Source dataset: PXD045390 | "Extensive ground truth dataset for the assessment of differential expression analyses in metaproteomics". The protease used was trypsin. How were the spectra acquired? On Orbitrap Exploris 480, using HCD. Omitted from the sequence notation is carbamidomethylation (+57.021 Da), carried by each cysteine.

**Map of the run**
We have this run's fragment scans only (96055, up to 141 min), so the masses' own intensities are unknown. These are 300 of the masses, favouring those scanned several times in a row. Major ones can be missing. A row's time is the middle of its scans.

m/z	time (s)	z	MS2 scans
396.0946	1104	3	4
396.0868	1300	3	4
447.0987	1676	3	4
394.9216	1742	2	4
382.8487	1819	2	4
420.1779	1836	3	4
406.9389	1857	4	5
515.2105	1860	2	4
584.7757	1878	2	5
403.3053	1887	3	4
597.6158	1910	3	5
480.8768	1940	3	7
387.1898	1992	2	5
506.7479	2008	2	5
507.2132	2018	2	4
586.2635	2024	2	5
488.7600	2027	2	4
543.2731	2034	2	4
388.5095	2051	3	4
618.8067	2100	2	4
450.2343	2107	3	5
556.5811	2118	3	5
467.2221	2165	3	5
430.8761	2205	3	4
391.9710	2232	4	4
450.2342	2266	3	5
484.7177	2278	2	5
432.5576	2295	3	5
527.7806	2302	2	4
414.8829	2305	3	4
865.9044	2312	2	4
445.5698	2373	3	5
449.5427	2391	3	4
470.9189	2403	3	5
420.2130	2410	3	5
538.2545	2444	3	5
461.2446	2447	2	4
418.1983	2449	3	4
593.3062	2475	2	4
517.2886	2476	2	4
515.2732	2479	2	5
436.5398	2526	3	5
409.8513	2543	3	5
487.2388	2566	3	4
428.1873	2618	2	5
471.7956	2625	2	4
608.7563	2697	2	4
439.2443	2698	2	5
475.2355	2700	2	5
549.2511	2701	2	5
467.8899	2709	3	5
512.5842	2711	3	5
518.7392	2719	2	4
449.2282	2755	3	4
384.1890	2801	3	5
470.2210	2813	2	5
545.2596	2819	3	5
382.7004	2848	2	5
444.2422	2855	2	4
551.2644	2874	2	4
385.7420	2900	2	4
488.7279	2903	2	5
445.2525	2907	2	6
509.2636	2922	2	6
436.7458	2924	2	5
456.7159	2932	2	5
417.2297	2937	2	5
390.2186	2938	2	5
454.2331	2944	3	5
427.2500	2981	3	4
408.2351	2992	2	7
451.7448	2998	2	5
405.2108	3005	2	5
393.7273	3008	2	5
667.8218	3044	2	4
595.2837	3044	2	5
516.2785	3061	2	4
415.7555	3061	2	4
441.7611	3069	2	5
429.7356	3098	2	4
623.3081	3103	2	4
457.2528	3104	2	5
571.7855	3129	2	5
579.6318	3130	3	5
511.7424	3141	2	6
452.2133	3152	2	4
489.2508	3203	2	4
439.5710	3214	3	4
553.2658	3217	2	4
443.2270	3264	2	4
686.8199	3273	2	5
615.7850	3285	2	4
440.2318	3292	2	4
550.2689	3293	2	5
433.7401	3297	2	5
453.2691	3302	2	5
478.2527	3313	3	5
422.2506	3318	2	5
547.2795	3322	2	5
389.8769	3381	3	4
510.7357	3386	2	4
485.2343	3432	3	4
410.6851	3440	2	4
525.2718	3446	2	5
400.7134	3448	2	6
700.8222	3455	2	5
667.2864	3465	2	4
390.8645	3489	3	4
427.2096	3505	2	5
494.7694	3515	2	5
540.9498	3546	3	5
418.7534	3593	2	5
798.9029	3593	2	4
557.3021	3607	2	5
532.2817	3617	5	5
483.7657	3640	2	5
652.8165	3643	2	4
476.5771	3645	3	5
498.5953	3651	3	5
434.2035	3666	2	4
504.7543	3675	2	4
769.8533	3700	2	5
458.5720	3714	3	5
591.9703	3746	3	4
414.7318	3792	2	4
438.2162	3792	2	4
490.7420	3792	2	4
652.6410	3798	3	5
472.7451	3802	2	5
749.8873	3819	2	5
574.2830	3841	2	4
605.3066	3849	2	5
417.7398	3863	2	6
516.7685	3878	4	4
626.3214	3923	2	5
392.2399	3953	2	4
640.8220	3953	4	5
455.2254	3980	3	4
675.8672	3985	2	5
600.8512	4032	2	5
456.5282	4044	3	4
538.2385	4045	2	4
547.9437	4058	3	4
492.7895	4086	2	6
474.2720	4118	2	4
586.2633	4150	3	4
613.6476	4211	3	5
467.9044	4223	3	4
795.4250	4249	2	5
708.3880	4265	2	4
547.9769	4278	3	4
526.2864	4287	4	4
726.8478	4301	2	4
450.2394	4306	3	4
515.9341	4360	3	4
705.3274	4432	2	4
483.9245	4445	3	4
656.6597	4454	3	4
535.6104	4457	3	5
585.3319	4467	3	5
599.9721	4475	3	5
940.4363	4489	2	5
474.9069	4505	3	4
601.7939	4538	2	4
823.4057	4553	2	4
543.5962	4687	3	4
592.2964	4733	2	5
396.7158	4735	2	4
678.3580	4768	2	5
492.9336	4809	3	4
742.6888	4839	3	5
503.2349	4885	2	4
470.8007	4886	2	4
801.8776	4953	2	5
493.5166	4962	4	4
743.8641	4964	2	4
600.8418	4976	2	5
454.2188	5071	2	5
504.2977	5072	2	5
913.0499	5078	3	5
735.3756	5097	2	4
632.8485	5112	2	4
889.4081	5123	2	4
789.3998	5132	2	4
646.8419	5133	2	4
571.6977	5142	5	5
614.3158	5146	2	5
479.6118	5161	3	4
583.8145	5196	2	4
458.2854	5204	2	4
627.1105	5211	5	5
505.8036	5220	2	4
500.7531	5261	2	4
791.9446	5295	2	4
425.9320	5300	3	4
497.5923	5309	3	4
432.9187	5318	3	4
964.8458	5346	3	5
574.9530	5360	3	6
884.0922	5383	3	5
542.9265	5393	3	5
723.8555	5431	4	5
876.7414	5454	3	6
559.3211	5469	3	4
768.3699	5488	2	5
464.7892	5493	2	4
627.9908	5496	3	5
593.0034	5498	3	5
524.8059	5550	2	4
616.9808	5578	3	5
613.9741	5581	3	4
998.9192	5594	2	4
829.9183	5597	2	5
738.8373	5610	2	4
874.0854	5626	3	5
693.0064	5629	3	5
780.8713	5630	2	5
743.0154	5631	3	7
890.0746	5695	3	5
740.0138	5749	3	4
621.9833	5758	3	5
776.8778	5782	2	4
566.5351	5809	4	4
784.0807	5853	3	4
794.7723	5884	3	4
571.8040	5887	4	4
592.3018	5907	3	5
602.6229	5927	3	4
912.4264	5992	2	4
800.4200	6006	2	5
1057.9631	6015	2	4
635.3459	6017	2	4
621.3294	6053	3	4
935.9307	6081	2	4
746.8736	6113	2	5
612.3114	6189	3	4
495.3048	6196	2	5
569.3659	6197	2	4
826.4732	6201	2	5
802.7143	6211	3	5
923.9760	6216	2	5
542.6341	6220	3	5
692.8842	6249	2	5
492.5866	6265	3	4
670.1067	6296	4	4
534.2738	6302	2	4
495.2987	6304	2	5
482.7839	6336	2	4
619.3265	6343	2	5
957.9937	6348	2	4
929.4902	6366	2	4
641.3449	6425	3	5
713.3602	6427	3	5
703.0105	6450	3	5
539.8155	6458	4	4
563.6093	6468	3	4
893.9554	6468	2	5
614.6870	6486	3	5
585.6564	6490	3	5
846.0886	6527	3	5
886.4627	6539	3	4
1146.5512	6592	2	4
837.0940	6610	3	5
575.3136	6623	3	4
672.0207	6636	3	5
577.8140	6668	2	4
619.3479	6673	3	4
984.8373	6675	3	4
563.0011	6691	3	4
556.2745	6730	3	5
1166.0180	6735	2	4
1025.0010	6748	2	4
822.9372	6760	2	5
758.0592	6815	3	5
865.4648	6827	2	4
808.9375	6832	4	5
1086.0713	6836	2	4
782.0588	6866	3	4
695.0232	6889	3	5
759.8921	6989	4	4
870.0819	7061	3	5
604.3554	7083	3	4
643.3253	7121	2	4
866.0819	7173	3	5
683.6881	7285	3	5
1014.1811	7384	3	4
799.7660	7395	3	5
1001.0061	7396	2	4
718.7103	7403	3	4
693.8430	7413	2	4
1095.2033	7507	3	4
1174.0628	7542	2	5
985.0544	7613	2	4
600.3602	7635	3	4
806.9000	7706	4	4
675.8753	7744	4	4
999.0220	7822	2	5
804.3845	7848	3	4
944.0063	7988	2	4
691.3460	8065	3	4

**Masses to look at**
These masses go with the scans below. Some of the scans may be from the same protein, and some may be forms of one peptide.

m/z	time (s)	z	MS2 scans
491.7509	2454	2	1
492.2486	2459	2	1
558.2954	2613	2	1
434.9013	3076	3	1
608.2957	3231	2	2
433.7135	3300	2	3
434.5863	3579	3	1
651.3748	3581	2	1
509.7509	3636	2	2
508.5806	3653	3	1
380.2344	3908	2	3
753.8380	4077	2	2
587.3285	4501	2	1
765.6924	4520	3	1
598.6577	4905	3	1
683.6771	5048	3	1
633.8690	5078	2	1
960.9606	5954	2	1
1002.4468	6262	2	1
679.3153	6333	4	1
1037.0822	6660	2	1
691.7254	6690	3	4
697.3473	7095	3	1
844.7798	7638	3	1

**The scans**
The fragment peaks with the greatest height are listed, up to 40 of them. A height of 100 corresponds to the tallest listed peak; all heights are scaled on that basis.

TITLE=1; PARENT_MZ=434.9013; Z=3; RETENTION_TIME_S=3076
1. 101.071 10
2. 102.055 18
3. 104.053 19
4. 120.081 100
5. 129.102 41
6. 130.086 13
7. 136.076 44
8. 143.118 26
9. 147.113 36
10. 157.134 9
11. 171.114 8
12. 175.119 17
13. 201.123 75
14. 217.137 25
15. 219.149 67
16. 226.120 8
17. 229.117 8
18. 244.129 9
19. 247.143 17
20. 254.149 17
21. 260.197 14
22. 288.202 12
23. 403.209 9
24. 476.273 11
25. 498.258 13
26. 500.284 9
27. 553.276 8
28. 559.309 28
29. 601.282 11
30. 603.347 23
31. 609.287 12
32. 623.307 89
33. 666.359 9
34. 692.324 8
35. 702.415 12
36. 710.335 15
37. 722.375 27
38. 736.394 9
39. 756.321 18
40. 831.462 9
Likeliest peptide: DIDKEVGGTLQK
Certainty: 0.90
Ion assignments:
- imm(Q), 101.071
- imm(E), 102.055
- y1-H2O, 129.102
- y1-NH3, 130.086
- y1, 147.113
- a2, 201.123
- b2, 229.117
- b5, 601.282
- y6, 603.347
- y7, 702.415
- y8, 831.462

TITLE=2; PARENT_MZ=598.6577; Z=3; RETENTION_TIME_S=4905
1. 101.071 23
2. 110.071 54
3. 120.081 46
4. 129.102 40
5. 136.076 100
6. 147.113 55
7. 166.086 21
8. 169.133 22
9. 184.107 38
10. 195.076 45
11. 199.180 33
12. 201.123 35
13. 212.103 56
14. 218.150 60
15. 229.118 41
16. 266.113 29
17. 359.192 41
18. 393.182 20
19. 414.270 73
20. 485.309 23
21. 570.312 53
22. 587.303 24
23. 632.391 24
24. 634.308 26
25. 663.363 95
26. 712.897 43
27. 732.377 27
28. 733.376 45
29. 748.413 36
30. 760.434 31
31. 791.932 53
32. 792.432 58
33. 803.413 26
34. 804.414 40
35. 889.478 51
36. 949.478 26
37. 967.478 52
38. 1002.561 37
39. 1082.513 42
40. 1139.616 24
Likeliest peptide: NPSAVSVHLEQFAPVAK
Certainty: 0.99
Ion assignments:
- imm(Q), 101.071
- imm(H), 110.071
- imm(F), 120.081
- y1-H2O, 129.102
- y1, 147.113
- a2, 184.107
- b2-NH3, 195.076
- y2-NH3, 201.123
- b2, 212.103
- y2, 218.150
- y4, 414.270
- y5, 485.309
- y10^2, 570.312
- y12^2, 663.363
- y13^2, 712.897
- y14^2, 748.413
- y7, 760.434
- y15^2, 791.932
- y15^2 iso1, 792.432
- y8, 889.478
- y9, 1002.561
- y10, 1139.616

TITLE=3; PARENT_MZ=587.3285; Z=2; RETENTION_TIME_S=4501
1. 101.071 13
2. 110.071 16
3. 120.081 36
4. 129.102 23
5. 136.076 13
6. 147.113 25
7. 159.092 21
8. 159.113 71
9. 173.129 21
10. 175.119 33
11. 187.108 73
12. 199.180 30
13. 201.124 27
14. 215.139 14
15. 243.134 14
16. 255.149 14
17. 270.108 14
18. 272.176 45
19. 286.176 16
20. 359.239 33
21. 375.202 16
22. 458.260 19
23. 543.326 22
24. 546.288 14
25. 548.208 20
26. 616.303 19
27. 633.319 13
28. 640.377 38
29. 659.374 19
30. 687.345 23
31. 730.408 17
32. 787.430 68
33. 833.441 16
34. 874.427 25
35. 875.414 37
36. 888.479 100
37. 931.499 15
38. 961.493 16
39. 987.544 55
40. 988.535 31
Likeliest peptide: SVVTGALEIER
Certainty: 0.99
Ion assignments:
- a2, 159.113
- internal VT-CO, 173.129
- y1, 175.119
- b2, 187.108
- internal VT, 201.124
- internal LE-CO, 215.139
- internal LE, 243.134
- b3, 286.176
- y4, 546.288
- y5, 659.374
- y6, 730.408
- y7, 787.430
- y8, 888.479
- y9, 987.544

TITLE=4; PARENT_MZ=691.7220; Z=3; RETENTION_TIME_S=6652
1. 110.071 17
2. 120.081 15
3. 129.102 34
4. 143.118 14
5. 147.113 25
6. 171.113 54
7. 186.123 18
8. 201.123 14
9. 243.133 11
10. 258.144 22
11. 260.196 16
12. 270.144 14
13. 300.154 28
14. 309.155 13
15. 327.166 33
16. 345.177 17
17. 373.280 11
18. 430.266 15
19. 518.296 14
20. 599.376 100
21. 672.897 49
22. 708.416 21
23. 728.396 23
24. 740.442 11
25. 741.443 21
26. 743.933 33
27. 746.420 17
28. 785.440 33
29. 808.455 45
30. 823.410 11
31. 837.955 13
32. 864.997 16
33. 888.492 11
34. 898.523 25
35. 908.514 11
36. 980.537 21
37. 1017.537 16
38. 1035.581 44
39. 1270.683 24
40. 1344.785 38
Likeliest peptide: IGSSLEAAPLVHIADPELLK
Certainty: 0.99
Ion assignments:
- imm(H), 110.071
- y1-H2O, 129.102
- a2, 143.118
- y1, 147.113
- b2, 171.113
- internal SL, 201.123
- internal LE, 243.133
- b3, 258.144
- y2, 260.196
- internal IAD, 300.154
- b4-H2O, 327.166
- b4, 345.177
- y3, 373.280
- y9^2, 518.296
- y5, 599.376
- y12^2, 672.897
- y13^2, 708.416
- y14^2, 743.933
- y7, 785.440
- y15^2, 808.455
- y16^2, 864.997
- y8, 898.523
- y17^2, 908.514
- y19^2, 980.537
- y9, 1035.581
- y12, 1344.785

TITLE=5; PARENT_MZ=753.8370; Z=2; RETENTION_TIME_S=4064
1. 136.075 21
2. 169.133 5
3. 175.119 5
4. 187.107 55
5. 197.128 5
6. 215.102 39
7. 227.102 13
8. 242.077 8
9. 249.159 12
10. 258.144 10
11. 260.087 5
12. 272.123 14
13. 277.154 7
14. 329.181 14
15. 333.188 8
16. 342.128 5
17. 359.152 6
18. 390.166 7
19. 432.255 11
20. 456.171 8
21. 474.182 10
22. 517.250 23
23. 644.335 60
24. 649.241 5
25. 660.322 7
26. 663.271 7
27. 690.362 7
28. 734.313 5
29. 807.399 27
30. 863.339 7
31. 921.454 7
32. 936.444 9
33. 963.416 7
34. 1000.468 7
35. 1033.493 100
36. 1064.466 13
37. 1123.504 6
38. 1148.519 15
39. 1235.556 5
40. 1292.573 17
Likeliest peptide: DVGSDPEYPDVSAR
Certainty: 0.99
Ion assignments:
- imm(Y), 136.075
- y1, 175.119
- a2, 187.107
- b2, 215.102
- internal PE, 227.102
- internal GSD-H2O, 242.077
- internal GSD, 260.087
- b3, 272.123
- y3, 333.188
- internal DPE, 342.128
- b4, 359.152
- internal PEY, 390.166
- y4, 432.255
- b5-H2O, 456.171
- b5, 474.182
- y9^2, 517.250
- y6, 644.335
- y7, 807.399
- b8, 863.339
- y8, 936.444
- y9, 1033.493
- y10, 1148.519
- y11, 1235.556
- y12, 1292.573
Looks chimeric with: SGLAITGTAAPDEM(ox)R (2+, m/z 753.37): b3 258.144, b4 329.181, y5 663.271, y6 734.313, y9 963.416, y10 1064.466

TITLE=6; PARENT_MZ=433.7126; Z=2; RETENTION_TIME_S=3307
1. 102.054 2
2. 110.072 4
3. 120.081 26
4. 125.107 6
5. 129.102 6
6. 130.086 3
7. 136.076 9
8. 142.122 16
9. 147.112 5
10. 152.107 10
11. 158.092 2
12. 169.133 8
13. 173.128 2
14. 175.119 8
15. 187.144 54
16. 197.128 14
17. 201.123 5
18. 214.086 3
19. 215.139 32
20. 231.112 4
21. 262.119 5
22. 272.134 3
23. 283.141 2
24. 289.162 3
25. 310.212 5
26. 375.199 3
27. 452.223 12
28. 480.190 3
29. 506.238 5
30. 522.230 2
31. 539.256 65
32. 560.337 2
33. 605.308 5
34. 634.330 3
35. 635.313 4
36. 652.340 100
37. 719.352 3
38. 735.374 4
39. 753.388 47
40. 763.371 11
Likeliest peptide: FNVMAER
Certainty: 0.90
Ion assignments:
- imm(E), 102.054
- imm(F), 120.081
- y1-NH3, 158.092
- y1, 175.119
- b2, 262.119
- y3, 375.199
- y4, 506.238
- y5, 605.308
- y6, 719.352

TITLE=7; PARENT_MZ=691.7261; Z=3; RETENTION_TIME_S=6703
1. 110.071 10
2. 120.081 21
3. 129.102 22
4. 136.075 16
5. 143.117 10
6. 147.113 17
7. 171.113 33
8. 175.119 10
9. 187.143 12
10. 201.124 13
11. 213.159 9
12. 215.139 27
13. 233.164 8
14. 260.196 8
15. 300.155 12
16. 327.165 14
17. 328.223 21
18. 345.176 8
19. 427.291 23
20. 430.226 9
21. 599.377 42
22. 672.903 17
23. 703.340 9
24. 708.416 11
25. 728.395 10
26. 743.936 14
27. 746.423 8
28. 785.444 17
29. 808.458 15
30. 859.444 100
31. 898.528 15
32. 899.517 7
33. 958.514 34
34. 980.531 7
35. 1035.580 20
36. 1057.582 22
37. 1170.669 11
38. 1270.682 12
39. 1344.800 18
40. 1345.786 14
Same precursor as scan 4. Recurring here: that scan's y8, y9, y12, y12^2, y13^2, y14^2, y15^2 and y19^2.
Likeliest peptide: IGSSLEAAPLVHIADPELLK
Certainty: 0.99
Ion assignments:
- imm(H), 110.071
- y1-H2O, 129.102
- a2, 143.117
- y1, 147.113
- b2, 171.113
- y3^2, 187.143
- internal SL, 201.124
- internal LV, 213.159
- y2, 260.196
- internal IAD, 300.155
- b4-H2O, 327.165
- b4, 345.176
- y5, 599.377
- y12^2, 672.903
- y13^2, 708.416
- y14^2, 743.936
- y7, 785.444
- y15^2, 808.458
- y8, 898.528
- y17-H2O^2, 899.517
- y19^2, 980.531
- y9, 1035.580
- y12, 1344.800

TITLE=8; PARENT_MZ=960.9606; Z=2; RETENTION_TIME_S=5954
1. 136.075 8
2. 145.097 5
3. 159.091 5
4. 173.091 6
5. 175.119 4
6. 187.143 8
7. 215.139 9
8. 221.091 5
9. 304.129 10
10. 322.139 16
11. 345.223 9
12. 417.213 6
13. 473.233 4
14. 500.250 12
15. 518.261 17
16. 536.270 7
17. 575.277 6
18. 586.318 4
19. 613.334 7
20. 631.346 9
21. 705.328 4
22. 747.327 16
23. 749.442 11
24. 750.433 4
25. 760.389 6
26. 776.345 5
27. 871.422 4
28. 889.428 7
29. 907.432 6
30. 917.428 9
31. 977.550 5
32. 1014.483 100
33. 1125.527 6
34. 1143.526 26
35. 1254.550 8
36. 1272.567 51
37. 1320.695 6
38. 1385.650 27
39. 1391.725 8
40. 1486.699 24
Likeliest peptide: YGTLTIEEPGIGDDDIGR
Certainty: 0.99
Ion assignments:
- imm(Y), 136.075
- y1, 175.119
- internal TL-CO, 187.143
- internal TL, 215.139
- b2, 221.091
- b3-H2O, 304.129
- b3, 322.139
- y3, 345.223
- b4-H2O, 417.213
- b5-H2O, 518.261
- b5, 536.270
- y5, 575.277
- b6-H2O, 631.346
- y7, 747.327
- b7-H2O, 760.389
- b8-H2O, 889.428
- b8, 907.432
- y9, 917.428
- y10, 1014.483
- y11, 1143.526
- y12-H2O, 1254.550
- y12, 1272.567
- y13, 1385.650
- y14, 1486.699

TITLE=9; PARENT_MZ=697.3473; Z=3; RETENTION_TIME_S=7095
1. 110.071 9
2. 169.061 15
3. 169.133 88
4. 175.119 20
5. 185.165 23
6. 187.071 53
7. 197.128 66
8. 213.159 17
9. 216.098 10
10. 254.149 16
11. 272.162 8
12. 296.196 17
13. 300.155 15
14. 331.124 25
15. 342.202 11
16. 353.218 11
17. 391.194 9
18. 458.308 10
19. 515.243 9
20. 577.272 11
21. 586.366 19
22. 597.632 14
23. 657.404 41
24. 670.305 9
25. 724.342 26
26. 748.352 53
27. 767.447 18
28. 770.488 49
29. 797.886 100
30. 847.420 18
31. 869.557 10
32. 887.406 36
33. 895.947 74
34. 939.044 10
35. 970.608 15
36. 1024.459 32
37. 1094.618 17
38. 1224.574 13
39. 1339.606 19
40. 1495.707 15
Likeliest peptide: EGIPVVGVDSLHYFWSER
Certainty: 0.99
Ion assignments:
- imm(H), 110.071
- b2-H2O, 169.061
- internal PV-CO, 169.133
- y1, 175.119
- b2, 187.071
- internal PV, 197.128
- a3, 272.162
- internal PVV, 296.196
- b3, 300.155
- internal PVVG, 353.218
- y3, 391.194
- y4, 577.272
- y15^3, 597.632
- y10^2, 670.305
- y5, 724.342
- y12^2, 748.352
- y13^2, 797.886
- y14^2, 847.420
- y6, 887.406
- y15^2, 895.947
- y7, 1024.459
- y9, 1224.574
- y10, 1339.606
- y12, 1495.707
Looks chimeric with: TNDIAGDGTTTATVLAQAIVR (3+, m/z 696.70): b2 216.098, b3 331.124, y4 458.308, b5 515.243, y5 586.366, y6 657.404, y7 770.488, y8 869.557, y9 970.608

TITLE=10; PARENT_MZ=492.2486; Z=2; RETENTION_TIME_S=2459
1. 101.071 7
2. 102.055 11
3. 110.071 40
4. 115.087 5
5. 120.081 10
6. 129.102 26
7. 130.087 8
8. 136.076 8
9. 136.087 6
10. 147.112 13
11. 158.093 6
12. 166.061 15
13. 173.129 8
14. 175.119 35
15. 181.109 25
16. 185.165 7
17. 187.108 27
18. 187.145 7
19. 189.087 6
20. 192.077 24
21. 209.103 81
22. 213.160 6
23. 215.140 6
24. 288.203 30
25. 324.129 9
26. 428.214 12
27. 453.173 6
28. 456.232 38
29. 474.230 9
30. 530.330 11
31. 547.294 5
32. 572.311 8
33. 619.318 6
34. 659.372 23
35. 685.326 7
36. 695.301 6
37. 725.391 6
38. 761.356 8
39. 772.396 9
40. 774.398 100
Likeliest peptide: AHDEIEIR picked at isotope +1
Certainty: 0.90
Ion assignments:
- imm(E), 102.055
- imm(H), 110.071
- y1-NH3, 158.093
- y1, 175.119
- a2, 181.109
- b2, 209.103
- y2, 288.203
- b3, 324.129
- b4, 453.173
- y7^2, 456.232
- y4, 530.330
- y5, 659.372
- b6, 695.301
- y6, 774.398

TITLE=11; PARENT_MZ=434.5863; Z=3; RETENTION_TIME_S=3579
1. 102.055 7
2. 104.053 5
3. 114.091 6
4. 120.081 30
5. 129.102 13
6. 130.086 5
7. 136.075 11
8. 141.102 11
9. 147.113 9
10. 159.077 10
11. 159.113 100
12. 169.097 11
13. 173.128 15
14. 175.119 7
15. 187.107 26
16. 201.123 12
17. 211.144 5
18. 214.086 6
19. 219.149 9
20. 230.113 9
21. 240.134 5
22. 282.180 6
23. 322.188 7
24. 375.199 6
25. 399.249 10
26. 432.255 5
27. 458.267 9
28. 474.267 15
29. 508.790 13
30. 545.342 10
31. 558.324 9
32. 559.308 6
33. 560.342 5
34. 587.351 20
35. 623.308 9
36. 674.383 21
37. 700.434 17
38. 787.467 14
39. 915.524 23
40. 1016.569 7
Compared with scan 3, the neutral mass is about 128.09 Da heavier. Recurring here: that scan's b2. Shifted by that mass: scan 3's y4 to 674.383 (y5 here), y5 to 787.467 (y6 here), y7 to 915.524 (y8 here), y8 to 1016.569 (y9 here).
Likeliest peptide: SVVTGALEIERK
Certainty: 0.99
Ion assignments:
- imm(E), 102.055
- y1-H2O, 129.102
- y1-NH3, 130.086
- y1, 147.113
- internal TG, 159.077
- a2, 159.113
- b2-H2O, 169.097
- internal VT-CO, 173.128
- b2, 187.107
- internal VT, 201.123
- internal TGA, 230.113
- y3, 432.255
- y8^2, 458.267
- y9^2, 508.790
- y4, 545.342
- y10^2, 558.324
- y5, 674.383
- y6, 787.467
- y8, 915.524
- y9, 1016.569
Looks chimeric with: APLLVAER (2+, m/z 434.77): y1 175.119, b3 282.180, y3 375.199, y4 474.267, y5 587.351, y6 700.434

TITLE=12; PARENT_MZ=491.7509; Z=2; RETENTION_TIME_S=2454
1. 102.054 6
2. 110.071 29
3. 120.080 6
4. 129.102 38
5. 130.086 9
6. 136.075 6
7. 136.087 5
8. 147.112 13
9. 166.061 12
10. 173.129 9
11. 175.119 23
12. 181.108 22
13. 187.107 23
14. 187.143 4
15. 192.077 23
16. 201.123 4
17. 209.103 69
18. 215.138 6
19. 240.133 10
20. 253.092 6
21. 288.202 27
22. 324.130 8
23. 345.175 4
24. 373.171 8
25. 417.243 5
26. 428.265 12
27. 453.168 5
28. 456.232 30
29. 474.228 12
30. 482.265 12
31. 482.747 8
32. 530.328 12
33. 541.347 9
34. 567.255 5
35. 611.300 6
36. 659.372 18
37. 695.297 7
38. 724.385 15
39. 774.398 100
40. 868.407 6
Likeliest peptide: AHDEIEIR
Certainty: 0.99
Ion assignments:
- imm(E), 102.054
- imm(H), 110.071
- y1, 175.119
- a2, 181.108
- b2, 209.103
- internal HD, 253.092
- y2, 288.202
- b3, 324.130
- y3, 417.243
- b4, 453.168
- y7^2, 456.232
- parent-H2O^2, 482.747
- y4, 530.328
- y5, 659.372
- b6, 695.297
- y6, 774.398

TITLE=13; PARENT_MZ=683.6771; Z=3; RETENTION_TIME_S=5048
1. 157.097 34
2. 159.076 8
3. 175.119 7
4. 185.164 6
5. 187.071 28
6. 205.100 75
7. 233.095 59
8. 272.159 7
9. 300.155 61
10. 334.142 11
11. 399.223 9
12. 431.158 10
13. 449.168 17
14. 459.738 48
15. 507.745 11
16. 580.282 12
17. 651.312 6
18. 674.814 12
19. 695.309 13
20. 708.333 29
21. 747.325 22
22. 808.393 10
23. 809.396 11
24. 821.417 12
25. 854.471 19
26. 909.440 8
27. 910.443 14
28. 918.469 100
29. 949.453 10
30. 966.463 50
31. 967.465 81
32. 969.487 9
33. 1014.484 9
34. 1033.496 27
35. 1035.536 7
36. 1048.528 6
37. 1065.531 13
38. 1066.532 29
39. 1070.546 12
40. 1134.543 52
Relative to scan 8, this peptide measures about 128.10 Da heavier. The peaks in common include that scan's y1, y7 and y10. Moved by the same mass: scan 8's b8 to 1035.536 (b9 here).
Likeliest peptide: KYGTLTIEEPGIGDDDIGR
Certainty: 0.60
Ion assignments:
- y1, 175.119
- y10^2, 507.745
- y7, 747.325
- b17^2, 909.440
- y10, 1014.484
- b9, 1035.536
Looks chimeric with: TMTDPLGDM(ox)LTR (2+, m/z 683.82): b2 233.095, b3 334.142, b4 449.168, y5 651.312, y6 708.333, y7 821.417, y8 918.469, y9 1033.496, y10 1134.543

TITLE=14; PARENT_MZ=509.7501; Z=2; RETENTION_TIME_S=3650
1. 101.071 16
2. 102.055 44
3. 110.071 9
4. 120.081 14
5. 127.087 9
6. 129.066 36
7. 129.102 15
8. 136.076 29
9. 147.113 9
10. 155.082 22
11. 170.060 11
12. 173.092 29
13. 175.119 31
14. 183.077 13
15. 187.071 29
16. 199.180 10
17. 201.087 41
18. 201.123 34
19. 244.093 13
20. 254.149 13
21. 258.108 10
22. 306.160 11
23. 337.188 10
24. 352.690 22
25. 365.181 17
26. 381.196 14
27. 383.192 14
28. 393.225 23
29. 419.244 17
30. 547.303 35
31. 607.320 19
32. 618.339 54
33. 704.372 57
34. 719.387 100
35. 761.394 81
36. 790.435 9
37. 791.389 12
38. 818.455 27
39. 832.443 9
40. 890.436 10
Likeliest peptide: AGEGPVDAFR
Certainty: 0.99
Ion assignments:
- a2, 101.071
- imm(E), 102.055
- imm(F), 120.081
- b2, 129.066
- y1, 175.119
- internal GEG, 244.093
- internal GPV, 254.149
- b3, 258.108
- y6^2, 352.690
- y7^2, 381.196
- internal EGPV, 383.192
- y3, 393.225
- y5, 607.320
- y6, 704.372
- y7, 761.394
- y8, 890.436
Looks chimeric with: EAVTAQLMR (2+, m/z 509.77): b2 201.087, y2 306.160, y3 419.244, y4 547.303, y5 618.339, y6 719.387, y7 818.455

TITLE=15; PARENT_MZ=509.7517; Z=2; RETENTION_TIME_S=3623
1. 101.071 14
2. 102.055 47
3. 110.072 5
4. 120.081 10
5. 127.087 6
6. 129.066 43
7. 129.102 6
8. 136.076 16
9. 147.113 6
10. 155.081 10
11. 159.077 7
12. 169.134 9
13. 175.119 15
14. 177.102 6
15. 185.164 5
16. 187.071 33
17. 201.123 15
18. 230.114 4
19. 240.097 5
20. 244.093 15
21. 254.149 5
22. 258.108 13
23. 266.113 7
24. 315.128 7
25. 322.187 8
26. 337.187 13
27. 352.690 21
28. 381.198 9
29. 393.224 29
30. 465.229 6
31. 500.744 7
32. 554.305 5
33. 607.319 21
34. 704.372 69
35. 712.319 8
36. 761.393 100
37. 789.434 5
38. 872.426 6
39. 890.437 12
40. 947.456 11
Same precursor as scan 14 and at about the same time. Recurring here: scan 14's y1, y3, y5, y6, y6^2, y7, y7^2 and y8.
Likeliest peptide: AGEGPVDAFR
Certainty: 0.99
Ion assignments:
- a2, 101.071
- imm(E), 102.055
- imm(F), 120.081
- internal GP-CO, 127.087
- b2, 129.066
- internal GP, 155.081
- internal GE-CO, 159.077
- y1, 175.119
- internal GE, 187.071
- a3, 230.114
- b3-H2O, 240.097
- internal GEG, 244.093
- internal GPV, 254.149
- b3, 258.108
- b4, 315.128
- y2, 322.187
- y6^2, 352.690
- y7^2, 381.198
- y3, 393.224
- y9-H2O^2, 465.229
- parent-H2O^2, 500.744
- y5, 607.319
- y6, 704.372
- y7, 761.393
- y8-H2O, 872.426
- y8, 890.437
- y9, 947.456

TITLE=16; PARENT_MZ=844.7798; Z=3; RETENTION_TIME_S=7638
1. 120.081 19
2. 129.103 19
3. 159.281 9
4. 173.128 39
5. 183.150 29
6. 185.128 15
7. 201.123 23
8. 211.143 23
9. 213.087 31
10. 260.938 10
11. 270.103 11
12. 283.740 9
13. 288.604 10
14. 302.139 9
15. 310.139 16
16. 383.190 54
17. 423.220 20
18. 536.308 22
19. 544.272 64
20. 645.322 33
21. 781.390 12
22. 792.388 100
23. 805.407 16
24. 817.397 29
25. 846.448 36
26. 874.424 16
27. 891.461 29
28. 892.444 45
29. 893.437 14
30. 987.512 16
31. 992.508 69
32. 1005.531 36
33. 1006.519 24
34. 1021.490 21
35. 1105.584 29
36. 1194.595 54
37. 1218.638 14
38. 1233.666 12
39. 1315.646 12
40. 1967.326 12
Likeliest peptide: TVYGLSDGVLPDPIITVFTPDANK
Certainty: 0.90
Ion assignments:
- imm(F), 120.081
- y1-H2O, 129.103
- a2, 173.128
- internal LP-CO, 183.150
- b2, 201.123
- internal LP, 211.143
- internal PD, 213.087
- internal PDP, 310.139
- internal PDPII, 536.308
- y5, 544.272
- y6, 645.322
- y7, 792.388
- b9-H2O, 874.424
- y8, 891.461
- b9, 892.444
- b10-H2O, 987.512
- y9, 992.508
- b10, 1005.531
- y10, 1105.584

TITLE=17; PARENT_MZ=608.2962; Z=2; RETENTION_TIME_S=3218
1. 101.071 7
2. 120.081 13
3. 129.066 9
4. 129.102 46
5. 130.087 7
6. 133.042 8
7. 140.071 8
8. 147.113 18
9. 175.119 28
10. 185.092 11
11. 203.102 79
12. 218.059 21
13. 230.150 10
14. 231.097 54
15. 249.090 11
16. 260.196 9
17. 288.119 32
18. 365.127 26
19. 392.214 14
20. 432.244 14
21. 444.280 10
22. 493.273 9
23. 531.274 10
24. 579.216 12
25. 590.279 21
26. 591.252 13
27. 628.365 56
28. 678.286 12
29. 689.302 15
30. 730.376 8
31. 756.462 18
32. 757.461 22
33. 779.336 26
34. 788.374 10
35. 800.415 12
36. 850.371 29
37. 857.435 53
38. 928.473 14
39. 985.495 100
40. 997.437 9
Likeliest peptide: TEGAGGDPVGDLK
Certainty: 0.99
Ion assignments:
- internal GA-CO, 101.071
- internal GA, 129.066
- y1-H2O, 129.102
- y1-NH3, 130.087
- y1, 147.113
- a2, 203.102
- b2, 231.097
- y2, 260.196
- b3, 288.119
- y4, 432.244
- y6, 628.365
- y8, 800.415
- y9, 857.435
- y10, 928.473
- y11, 985.495
Looks chimeric with: CGFATVECDR (2+, m/z 607.75): y1 175.119, b2 218.059, b3 365.127, y4 579.216, y5 678.286, y6 779.336, y7 850.371, y8 997.437

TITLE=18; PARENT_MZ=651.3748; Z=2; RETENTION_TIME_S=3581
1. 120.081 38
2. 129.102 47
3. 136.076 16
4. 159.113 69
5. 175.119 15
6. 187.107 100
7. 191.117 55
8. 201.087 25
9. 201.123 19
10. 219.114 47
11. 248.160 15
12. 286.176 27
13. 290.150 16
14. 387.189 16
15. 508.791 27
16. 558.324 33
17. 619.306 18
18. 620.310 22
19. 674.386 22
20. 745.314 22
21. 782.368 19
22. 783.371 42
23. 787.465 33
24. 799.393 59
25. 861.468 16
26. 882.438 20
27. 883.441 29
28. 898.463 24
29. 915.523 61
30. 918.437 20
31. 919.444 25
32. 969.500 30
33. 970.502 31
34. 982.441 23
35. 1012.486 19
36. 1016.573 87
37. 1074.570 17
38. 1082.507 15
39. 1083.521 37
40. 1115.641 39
Same neutral mass as scan 11, at another charge and at about the same time. Recurring here: that scan's b2, y5, y6, y8, y9, y9^2 and y10^2.
Likeliest peptide: SVVTGALEIERK
Certainty: 0.90
Ion assignments:
- y1-H2O, 129.102
- a2, 159.113
- b2, 187.107
- b3, 286.176
- y9^2, 508.791
- y10^2, 558.324
- y5, 674.386
- y6, 787.465
- y8, 915.523
- y9, 1016.573
- y10, 1115.641
Looks chimeric with: RTDLSPEVAPNTYNAM(ox)R (3+, m/z 650.98): y1 175.119, b7 799.393, b8 898.463, b9 969.500, y8 982.441

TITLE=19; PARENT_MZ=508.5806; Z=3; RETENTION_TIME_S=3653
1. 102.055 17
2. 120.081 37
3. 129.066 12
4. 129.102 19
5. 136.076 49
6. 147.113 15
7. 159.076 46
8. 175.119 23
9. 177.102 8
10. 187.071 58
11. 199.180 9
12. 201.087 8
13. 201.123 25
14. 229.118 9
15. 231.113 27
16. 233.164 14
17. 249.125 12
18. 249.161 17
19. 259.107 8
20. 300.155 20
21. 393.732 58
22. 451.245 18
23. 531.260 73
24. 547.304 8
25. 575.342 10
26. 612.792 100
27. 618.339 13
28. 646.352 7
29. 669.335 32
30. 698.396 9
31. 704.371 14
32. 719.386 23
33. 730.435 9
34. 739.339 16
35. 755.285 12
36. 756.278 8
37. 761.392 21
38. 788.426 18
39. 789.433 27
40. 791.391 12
Likeliest peptide: DALYCDAPSSLRR
Certainty: 0.99
Ion assignments:
- imm(Y), 136.076
- a2, 159.076
- y1, 175.119
- b2, 187.071
- internal SL, 201.123
- b3, 300.155
- y7^2, 393.732
- y8^2, 451.245
- y9^2, 531.260
- y10^2, 612.792
- y11^2, 669.335
- y6-NH3, 698.396

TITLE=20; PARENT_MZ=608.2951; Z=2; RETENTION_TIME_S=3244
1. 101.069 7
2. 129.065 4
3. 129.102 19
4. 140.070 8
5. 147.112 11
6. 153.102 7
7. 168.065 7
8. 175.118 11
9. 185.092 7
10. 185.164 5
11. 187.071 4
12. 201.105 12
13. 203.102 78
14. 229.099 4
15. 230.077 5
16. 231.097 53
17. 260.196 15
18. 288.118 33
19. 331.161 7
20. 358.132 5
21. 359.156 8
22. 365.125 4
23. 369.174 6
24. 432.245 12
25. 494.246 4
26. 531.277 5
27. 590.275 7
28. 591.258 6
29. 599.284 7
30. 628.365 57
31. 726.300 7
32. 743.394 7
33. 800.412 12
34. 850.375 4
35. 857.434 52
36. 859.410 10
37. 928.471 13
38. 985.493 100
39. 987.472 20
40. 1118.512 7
Same precursor as scan 17 and at about the same time. Recurring here: that scan's y1, y2, y4, y6, y8, y9, y10 and y11.
Likeliest peptide: TEGAGGDPVGDLK
Certainty: 0.99
Ion assignments:
- internal GA-CO, 101.069
- internal GA, 129.065
- y1-H2O, 129.102
- y1, 147.112
- internal EG, 187.071
- a2, 203.102
- internal GGD, 230.077
- b2, 231.097
- y2, 260.196
- b3, 288.118
- a4, 331.161
- b4, 359.156
- internal GDPV, 369.174
- y4, 432.245
- parent-H2O^2, 599.284
- y6, 628.365
- y7, 743.394
- y8, 800.412
- y9, 857.434
- y10, 928.471
- y11, 985.493

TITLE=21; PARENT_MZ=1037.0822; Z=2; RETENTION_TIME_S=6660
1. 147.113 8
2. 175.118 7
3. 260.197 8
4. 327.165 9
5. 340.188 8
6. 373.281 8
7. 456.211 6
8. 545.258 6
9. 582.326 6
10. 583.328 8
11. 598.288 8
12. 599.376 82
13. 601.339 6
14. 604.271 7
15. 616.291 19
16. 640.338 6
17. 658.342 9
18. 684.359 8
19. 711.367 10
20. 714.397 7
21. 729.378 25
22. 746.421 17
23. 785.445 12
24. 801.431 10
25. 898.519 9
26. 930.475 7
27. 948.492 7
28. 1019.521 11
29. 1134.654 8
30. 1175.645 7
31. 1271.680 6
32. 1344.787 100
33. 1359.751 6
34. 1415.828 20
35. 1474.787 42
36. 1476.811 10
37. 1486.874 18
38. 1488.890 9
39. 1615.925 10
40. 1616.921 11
The same neutral mass as scan 4, in a different charge state and at about the same time. The peaks in common include scan 4's y1, y2, y3, y5, y7, y8 and y12.
Likeliest peptide: IGSSLEAAPLVHIADPELLK
Certainty: 0.99
Ion assignments:
- y1, 147.113
- y2, 260.197
- b4-H2O, 327.165
- internal PEL, 340.188
- y3, 373.281
- y5, 599.376
- b7-H2O, 640.338
- b7, 658.342
- b8-H2O, 711.367
- y6, 714.397
- b8, 729.378
- y7, 785.445
- y8, 898.519
- y10, 1134.654
- b12, 1175.645
- y12, 1344.787
- b14, 1359.751
- y13, 1415.828
- b15, 1474.787
- y14, 1486.874
- y15, 1615.925
- y15 iso1, 1616.921

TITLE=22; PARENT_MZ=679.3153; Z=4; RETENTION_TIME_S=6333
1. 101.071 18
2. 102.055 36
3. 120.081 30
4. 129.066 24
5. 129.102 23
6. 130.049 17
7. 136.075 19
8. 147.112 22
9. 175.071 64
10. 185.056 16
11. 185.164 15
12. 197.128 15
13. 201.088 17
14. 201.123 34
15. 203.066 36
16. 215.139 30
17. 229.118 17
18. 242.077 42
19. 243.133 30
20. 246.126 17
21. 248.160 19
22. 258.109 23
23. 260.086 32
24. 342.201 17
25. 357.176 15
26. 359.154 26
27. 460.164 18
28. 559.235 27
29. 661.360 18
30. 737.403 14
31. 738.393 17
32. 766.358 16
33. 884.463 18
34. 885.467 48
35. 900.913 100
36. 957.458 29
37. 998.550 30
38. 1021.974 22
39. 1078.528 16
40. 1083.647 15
Likeliest peptide: DSGAEVIELPGDHHFDENYDLLTK
Certainty: 0.90
Ion assignments:
- internal GA-CO, 101.071
- imm(E), 102.055
- imm(F), 120.081
- internal GA, 129.066
- y1-H2O, 129.102
- imm(Y), 136.075
- y1, 147.112
- a2, 175.071
- b2-H2O, 185.056
- internal LT-H2O, 197.128
- internal AE, 201.088
- internal EV-CO, 201.123
- b2, 203.066
- internal LT, 215.139
- internal EV, 229.118
- b3-H2O, 242.077
- internal IE, 243.133
- y2, 248.160
- internal GAE, 258.109
- b3, 260.086
- internal EVI, 342.201
- internal GAEV, 357.176
- b5, 460.164
- b6, 559.235
- y12^2, 766.358
- y15^2, 900.913
- y16^2, 957.458
- y17^2, 1021.974
- y18^2, 1078.528

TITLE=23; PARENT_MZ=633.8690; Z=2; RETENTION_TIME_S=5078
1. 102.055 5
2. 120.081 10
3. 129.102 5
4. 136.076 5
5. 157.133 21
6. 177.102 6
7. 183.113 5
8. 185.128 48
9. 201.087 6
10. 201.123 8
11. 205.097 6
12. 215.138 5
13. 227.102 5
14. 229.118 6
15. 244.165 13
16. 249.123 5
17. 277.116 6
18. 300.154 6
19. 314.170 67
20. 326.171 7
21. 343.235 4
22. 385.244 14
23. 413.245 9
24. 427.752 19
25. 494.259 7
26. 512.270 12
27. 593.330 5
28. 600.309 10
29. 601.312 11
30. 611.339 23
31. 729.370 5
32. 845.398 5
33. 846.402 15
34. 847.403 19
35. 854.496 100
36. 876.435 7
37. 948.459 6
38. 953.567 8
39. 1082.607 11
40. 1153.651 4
Likeliest peptide: LAEVPEVSVVPK
Certainty: 0.99
Ion assignments:
- imm(E), 102.055
- y1-H2O, 129.102
- a2, 157.133
- b2, 185.128
- internal AE, 201.087
- internal EV-CO, 201.123
- internal PE, 227.102
- internal EV, 229.118
- y2, 244.165
- internal AEV, 300.154
- b3, 314.170
- internal EVP, 326.171
- y3, 343.235
- internal VSVV, 385.244
- y8^2, 427.752
- internal PEVSV, 512.270
- internal PEVSVV, 611.339
- y8, 854.496
- y9, 953.567
- y10, 1082.607
- y11, 1153.651

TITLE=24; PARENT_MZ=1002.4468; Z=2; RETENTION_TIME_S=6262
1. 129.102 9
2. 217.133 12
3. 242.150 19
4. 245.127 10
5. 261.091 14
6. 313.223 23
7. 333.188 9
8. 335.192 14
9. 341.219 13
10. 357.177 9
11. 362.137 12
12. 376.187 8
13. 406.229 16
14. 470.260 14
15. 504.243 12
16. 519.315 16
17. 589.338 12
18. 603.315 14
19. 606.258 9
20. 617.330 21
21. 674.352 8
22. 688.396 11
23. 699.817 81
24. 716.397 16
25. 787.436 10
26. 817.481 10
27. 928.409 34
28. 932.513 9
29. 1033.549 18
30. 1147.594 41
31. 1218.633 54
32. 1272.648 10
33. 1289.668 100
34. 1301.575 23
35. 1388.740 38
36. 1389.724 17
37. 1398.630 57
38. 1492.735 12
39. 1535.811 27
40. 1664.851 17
Likeliest peptide: METPFPPFEPNGPDDSAR
Certainty: 0.90
Ion assignments:
- b2, 261.091
- y3, 333.188
- b3, 362.137
- b5, 606.258
- y13^2, 699.817
- y9, 928.409
- y12, 1301.575
- y13, 1398.630
Looks chimeric with: LAGVEFVAANTDAQVLATSK (2+, m/z 1003.03): b3 242.150, y3 335.192, b4 341.219, y4 406.229, b5 470.260, y5 519.315, b6 617.330, b7 716.397, b8 787.436, y8 817.481, y10 1033.549, y11 1147.594, y12 1218.633, y13 1289.668, y14 1388.740, y15 1535.811, y16 1664.851

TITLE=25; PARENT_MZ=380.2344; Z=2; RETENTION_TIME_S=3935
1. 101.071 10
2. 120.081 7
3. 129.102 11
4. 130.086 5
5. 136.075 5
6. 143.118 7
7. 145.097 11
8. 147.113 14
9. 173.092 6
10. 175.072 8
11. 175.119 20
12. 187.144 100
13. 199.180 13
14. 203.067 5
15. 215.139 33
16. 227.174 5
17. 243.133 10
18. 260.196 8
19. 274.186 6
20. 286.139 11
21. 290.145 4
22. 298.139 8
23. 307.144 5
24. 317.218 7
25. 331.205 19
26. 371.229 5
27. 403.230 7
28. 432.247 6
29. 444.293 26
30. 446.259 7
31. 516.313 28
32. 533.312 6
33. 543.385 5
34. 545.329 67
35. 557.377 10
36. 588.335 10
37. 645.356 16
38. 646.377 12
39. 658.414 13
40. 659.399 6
Likeliest peptide: TIIDGLK
Certainty: 0.80
Next best: TLVDALK (0.10)
Ion assignments for the leading candidate:
- y1-H2O, 129.102
- y1-NH3, 130.086
- y1, 147.113
- a2, 187.144
- internal II-CO, 199.180
- b2, 215.139
- internal II, 227.174
- y2, 260.196
- internal IDG, 286.139
- y3, 317.218
- parent-H2O^2, 371.229
- y4, 432.247
- y5, 545.329
- y6, 658.414

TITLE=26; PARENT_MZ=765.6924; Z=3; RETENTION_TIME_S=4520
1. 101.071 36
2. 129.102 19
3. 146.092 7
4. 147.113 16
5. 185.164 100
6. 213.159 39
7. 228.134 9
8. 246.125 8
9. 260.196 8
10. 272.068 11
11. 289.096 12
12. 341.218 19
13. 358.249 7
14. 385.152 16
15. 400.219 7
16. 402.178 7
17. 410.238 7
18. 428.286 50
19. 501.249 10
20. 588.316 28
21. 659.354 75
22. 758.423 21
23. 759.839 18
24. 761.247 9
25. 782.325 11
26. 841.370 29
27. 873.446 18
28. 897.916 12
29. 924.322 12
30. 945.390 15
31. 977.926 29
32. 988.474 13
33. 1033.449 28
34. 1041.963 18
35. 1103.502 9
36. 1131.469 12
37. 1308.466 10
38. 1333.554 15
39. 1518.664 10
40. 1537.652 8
Likeliest peptide: LVQCIYGKDDDDDVACPALK
Certainty: 0.99
Ion assignments:
- imm(Q), 101.071
- y1-H2O, 129.102
- y1, 147.113
- a2, 185.164
- b2, 213.159
- internal VQ, 228.134
- y2, 260.196
- internal QC, 289.096
- b3, 341.218
- internal QCI, 402.178
- y4, 428.286
- b4, 501.249
- y5, 588.316
- y6, 659.354
- y7, 758.423
- y14^2, 759.839
- y15^2, 841.370
- y8, 873.446
- y16^2, 897.916
- y17^2, 977.926
- y9, 988.474
- y18-NH3^2, 1033.449
- y18^2, 1041.963
- y10, 1103.502
- y12, 1333.554
- y14, 1518.664
- b13, 1537.652

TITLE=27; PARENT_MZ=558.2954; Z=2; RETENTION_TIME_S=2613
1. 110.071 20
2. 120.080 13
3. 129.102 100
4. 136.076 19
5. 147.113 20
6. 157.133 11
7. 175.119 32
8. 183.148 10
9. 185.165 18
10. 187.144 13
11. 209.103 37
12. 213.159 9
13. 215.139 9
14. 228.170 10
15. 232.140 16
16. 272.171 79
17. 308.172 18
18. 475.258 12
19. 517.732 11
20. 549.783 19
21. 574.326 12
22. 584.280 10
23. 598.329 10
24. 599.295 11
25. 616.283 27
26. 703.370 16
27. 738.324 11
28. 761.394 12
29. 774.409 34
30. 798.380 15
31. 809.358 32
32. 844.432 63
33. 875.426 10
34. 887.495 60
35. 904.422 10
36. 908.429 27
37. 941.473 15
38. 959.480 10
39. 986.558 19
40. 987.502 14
Likeliest peptide: no confident match

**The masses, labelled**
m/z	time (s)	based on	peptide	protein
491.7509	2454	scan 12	AHDEIEIR	acvB
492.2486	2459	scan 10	AHDEIEIR picked at isotope +1	acvB
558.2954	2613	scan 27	not assigned	-
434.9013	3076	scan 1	DIDKEVGGTLQK	acvB
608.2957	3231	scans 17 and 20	TEGAGGDPVGDLK	acvB
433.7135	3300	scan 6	FNVMAER	CDP-diacylglycerol--serine O-phosphatidyltransferase (Q1MJ33)
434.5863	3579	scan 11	SVVTGALEIERK	ileS
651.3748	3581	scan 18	SVVTGALEIERK	ileS
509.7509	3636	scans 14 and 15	AGEGPVDAFR	ileS
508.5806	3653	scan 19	DALYCDAPSSLRR	ileS
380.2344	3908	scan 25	TIIDGLK (uncertain)	acvB, if the peptide is right
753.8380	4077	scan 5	DVGSDPEYPDVSAR	ileS
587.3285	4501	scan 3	SVVTGALEIER	ileS
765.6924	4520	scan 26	LVQCIYGKDDDDDVACPALK	acvB
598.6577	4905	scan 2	NPSAVSVHLEQFAPVAK	ileS
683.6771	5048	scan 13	KYGTLTIEEPGIGDDDIGR (uncertain)	CDP-diacylglycerol--serine O-phosphatidyltransferase (Q1MJ33), if the peptide is right
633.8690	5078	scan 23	LAEVPEVSVVPK	ileS
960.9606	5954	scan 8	YGTLTIEEPGIGDDDIGR	CDP-diacylglycerol--serine O-phosphatidyltransferase (Q1MJ33)
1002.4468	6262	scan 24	METPFPPFEPNGPDDSAR	CDP-diacylglycerol--serine O-phosphatidyltransferase (Q1MJ33)
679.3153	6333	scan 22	DSGAEVIELPGDHHFDENYDLLTK	acvB
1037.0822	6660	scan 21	IGSSLEAAPLVHIADPELLK	ileS
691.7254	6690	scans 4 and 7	IGSSLEAAPLVHIADPELLK	ileS
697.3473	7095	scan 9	EGIPVVGVDSLHYFWSER	acvB
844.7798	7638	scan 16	TVYGLSDGVLPDPIITVFTPDANK	acvB

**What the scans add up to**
- Scans 1, 9, 10, 12, 16, 17, 20, 22 and 26: 7 peptides of Acid tolerance protein (acvB, Q1MC48, Rhizobium johnstonii). These scans cover residues 182-205, 217-224, 280-309, 387-399 and 405-448 of its 460 residues. Scan 25 may belong here too.
- Scans 2, 3, 4, 5, 7, 11, 14, 15, 18, 19, 21 and 23: 8 peptides of Isoleucine--tRNA ligase (ileS, Q1MKW8, Rhizobium johnstonii). These scans cover residues 785-797, 831-847, 866-877, 881-900, 920-941 and 957-970 of its 982 residues.
- Scans 6, 8 and 24: 3 peptides of CDP-diacylglycerol--serine O-phosphatidyltransferase (RL1532, Q1MJ33, Rhizobium johnstonii). These scans cover residues 5-22, 140-146 and 266-283 of its 285 residues. Scan 13 may belong here too.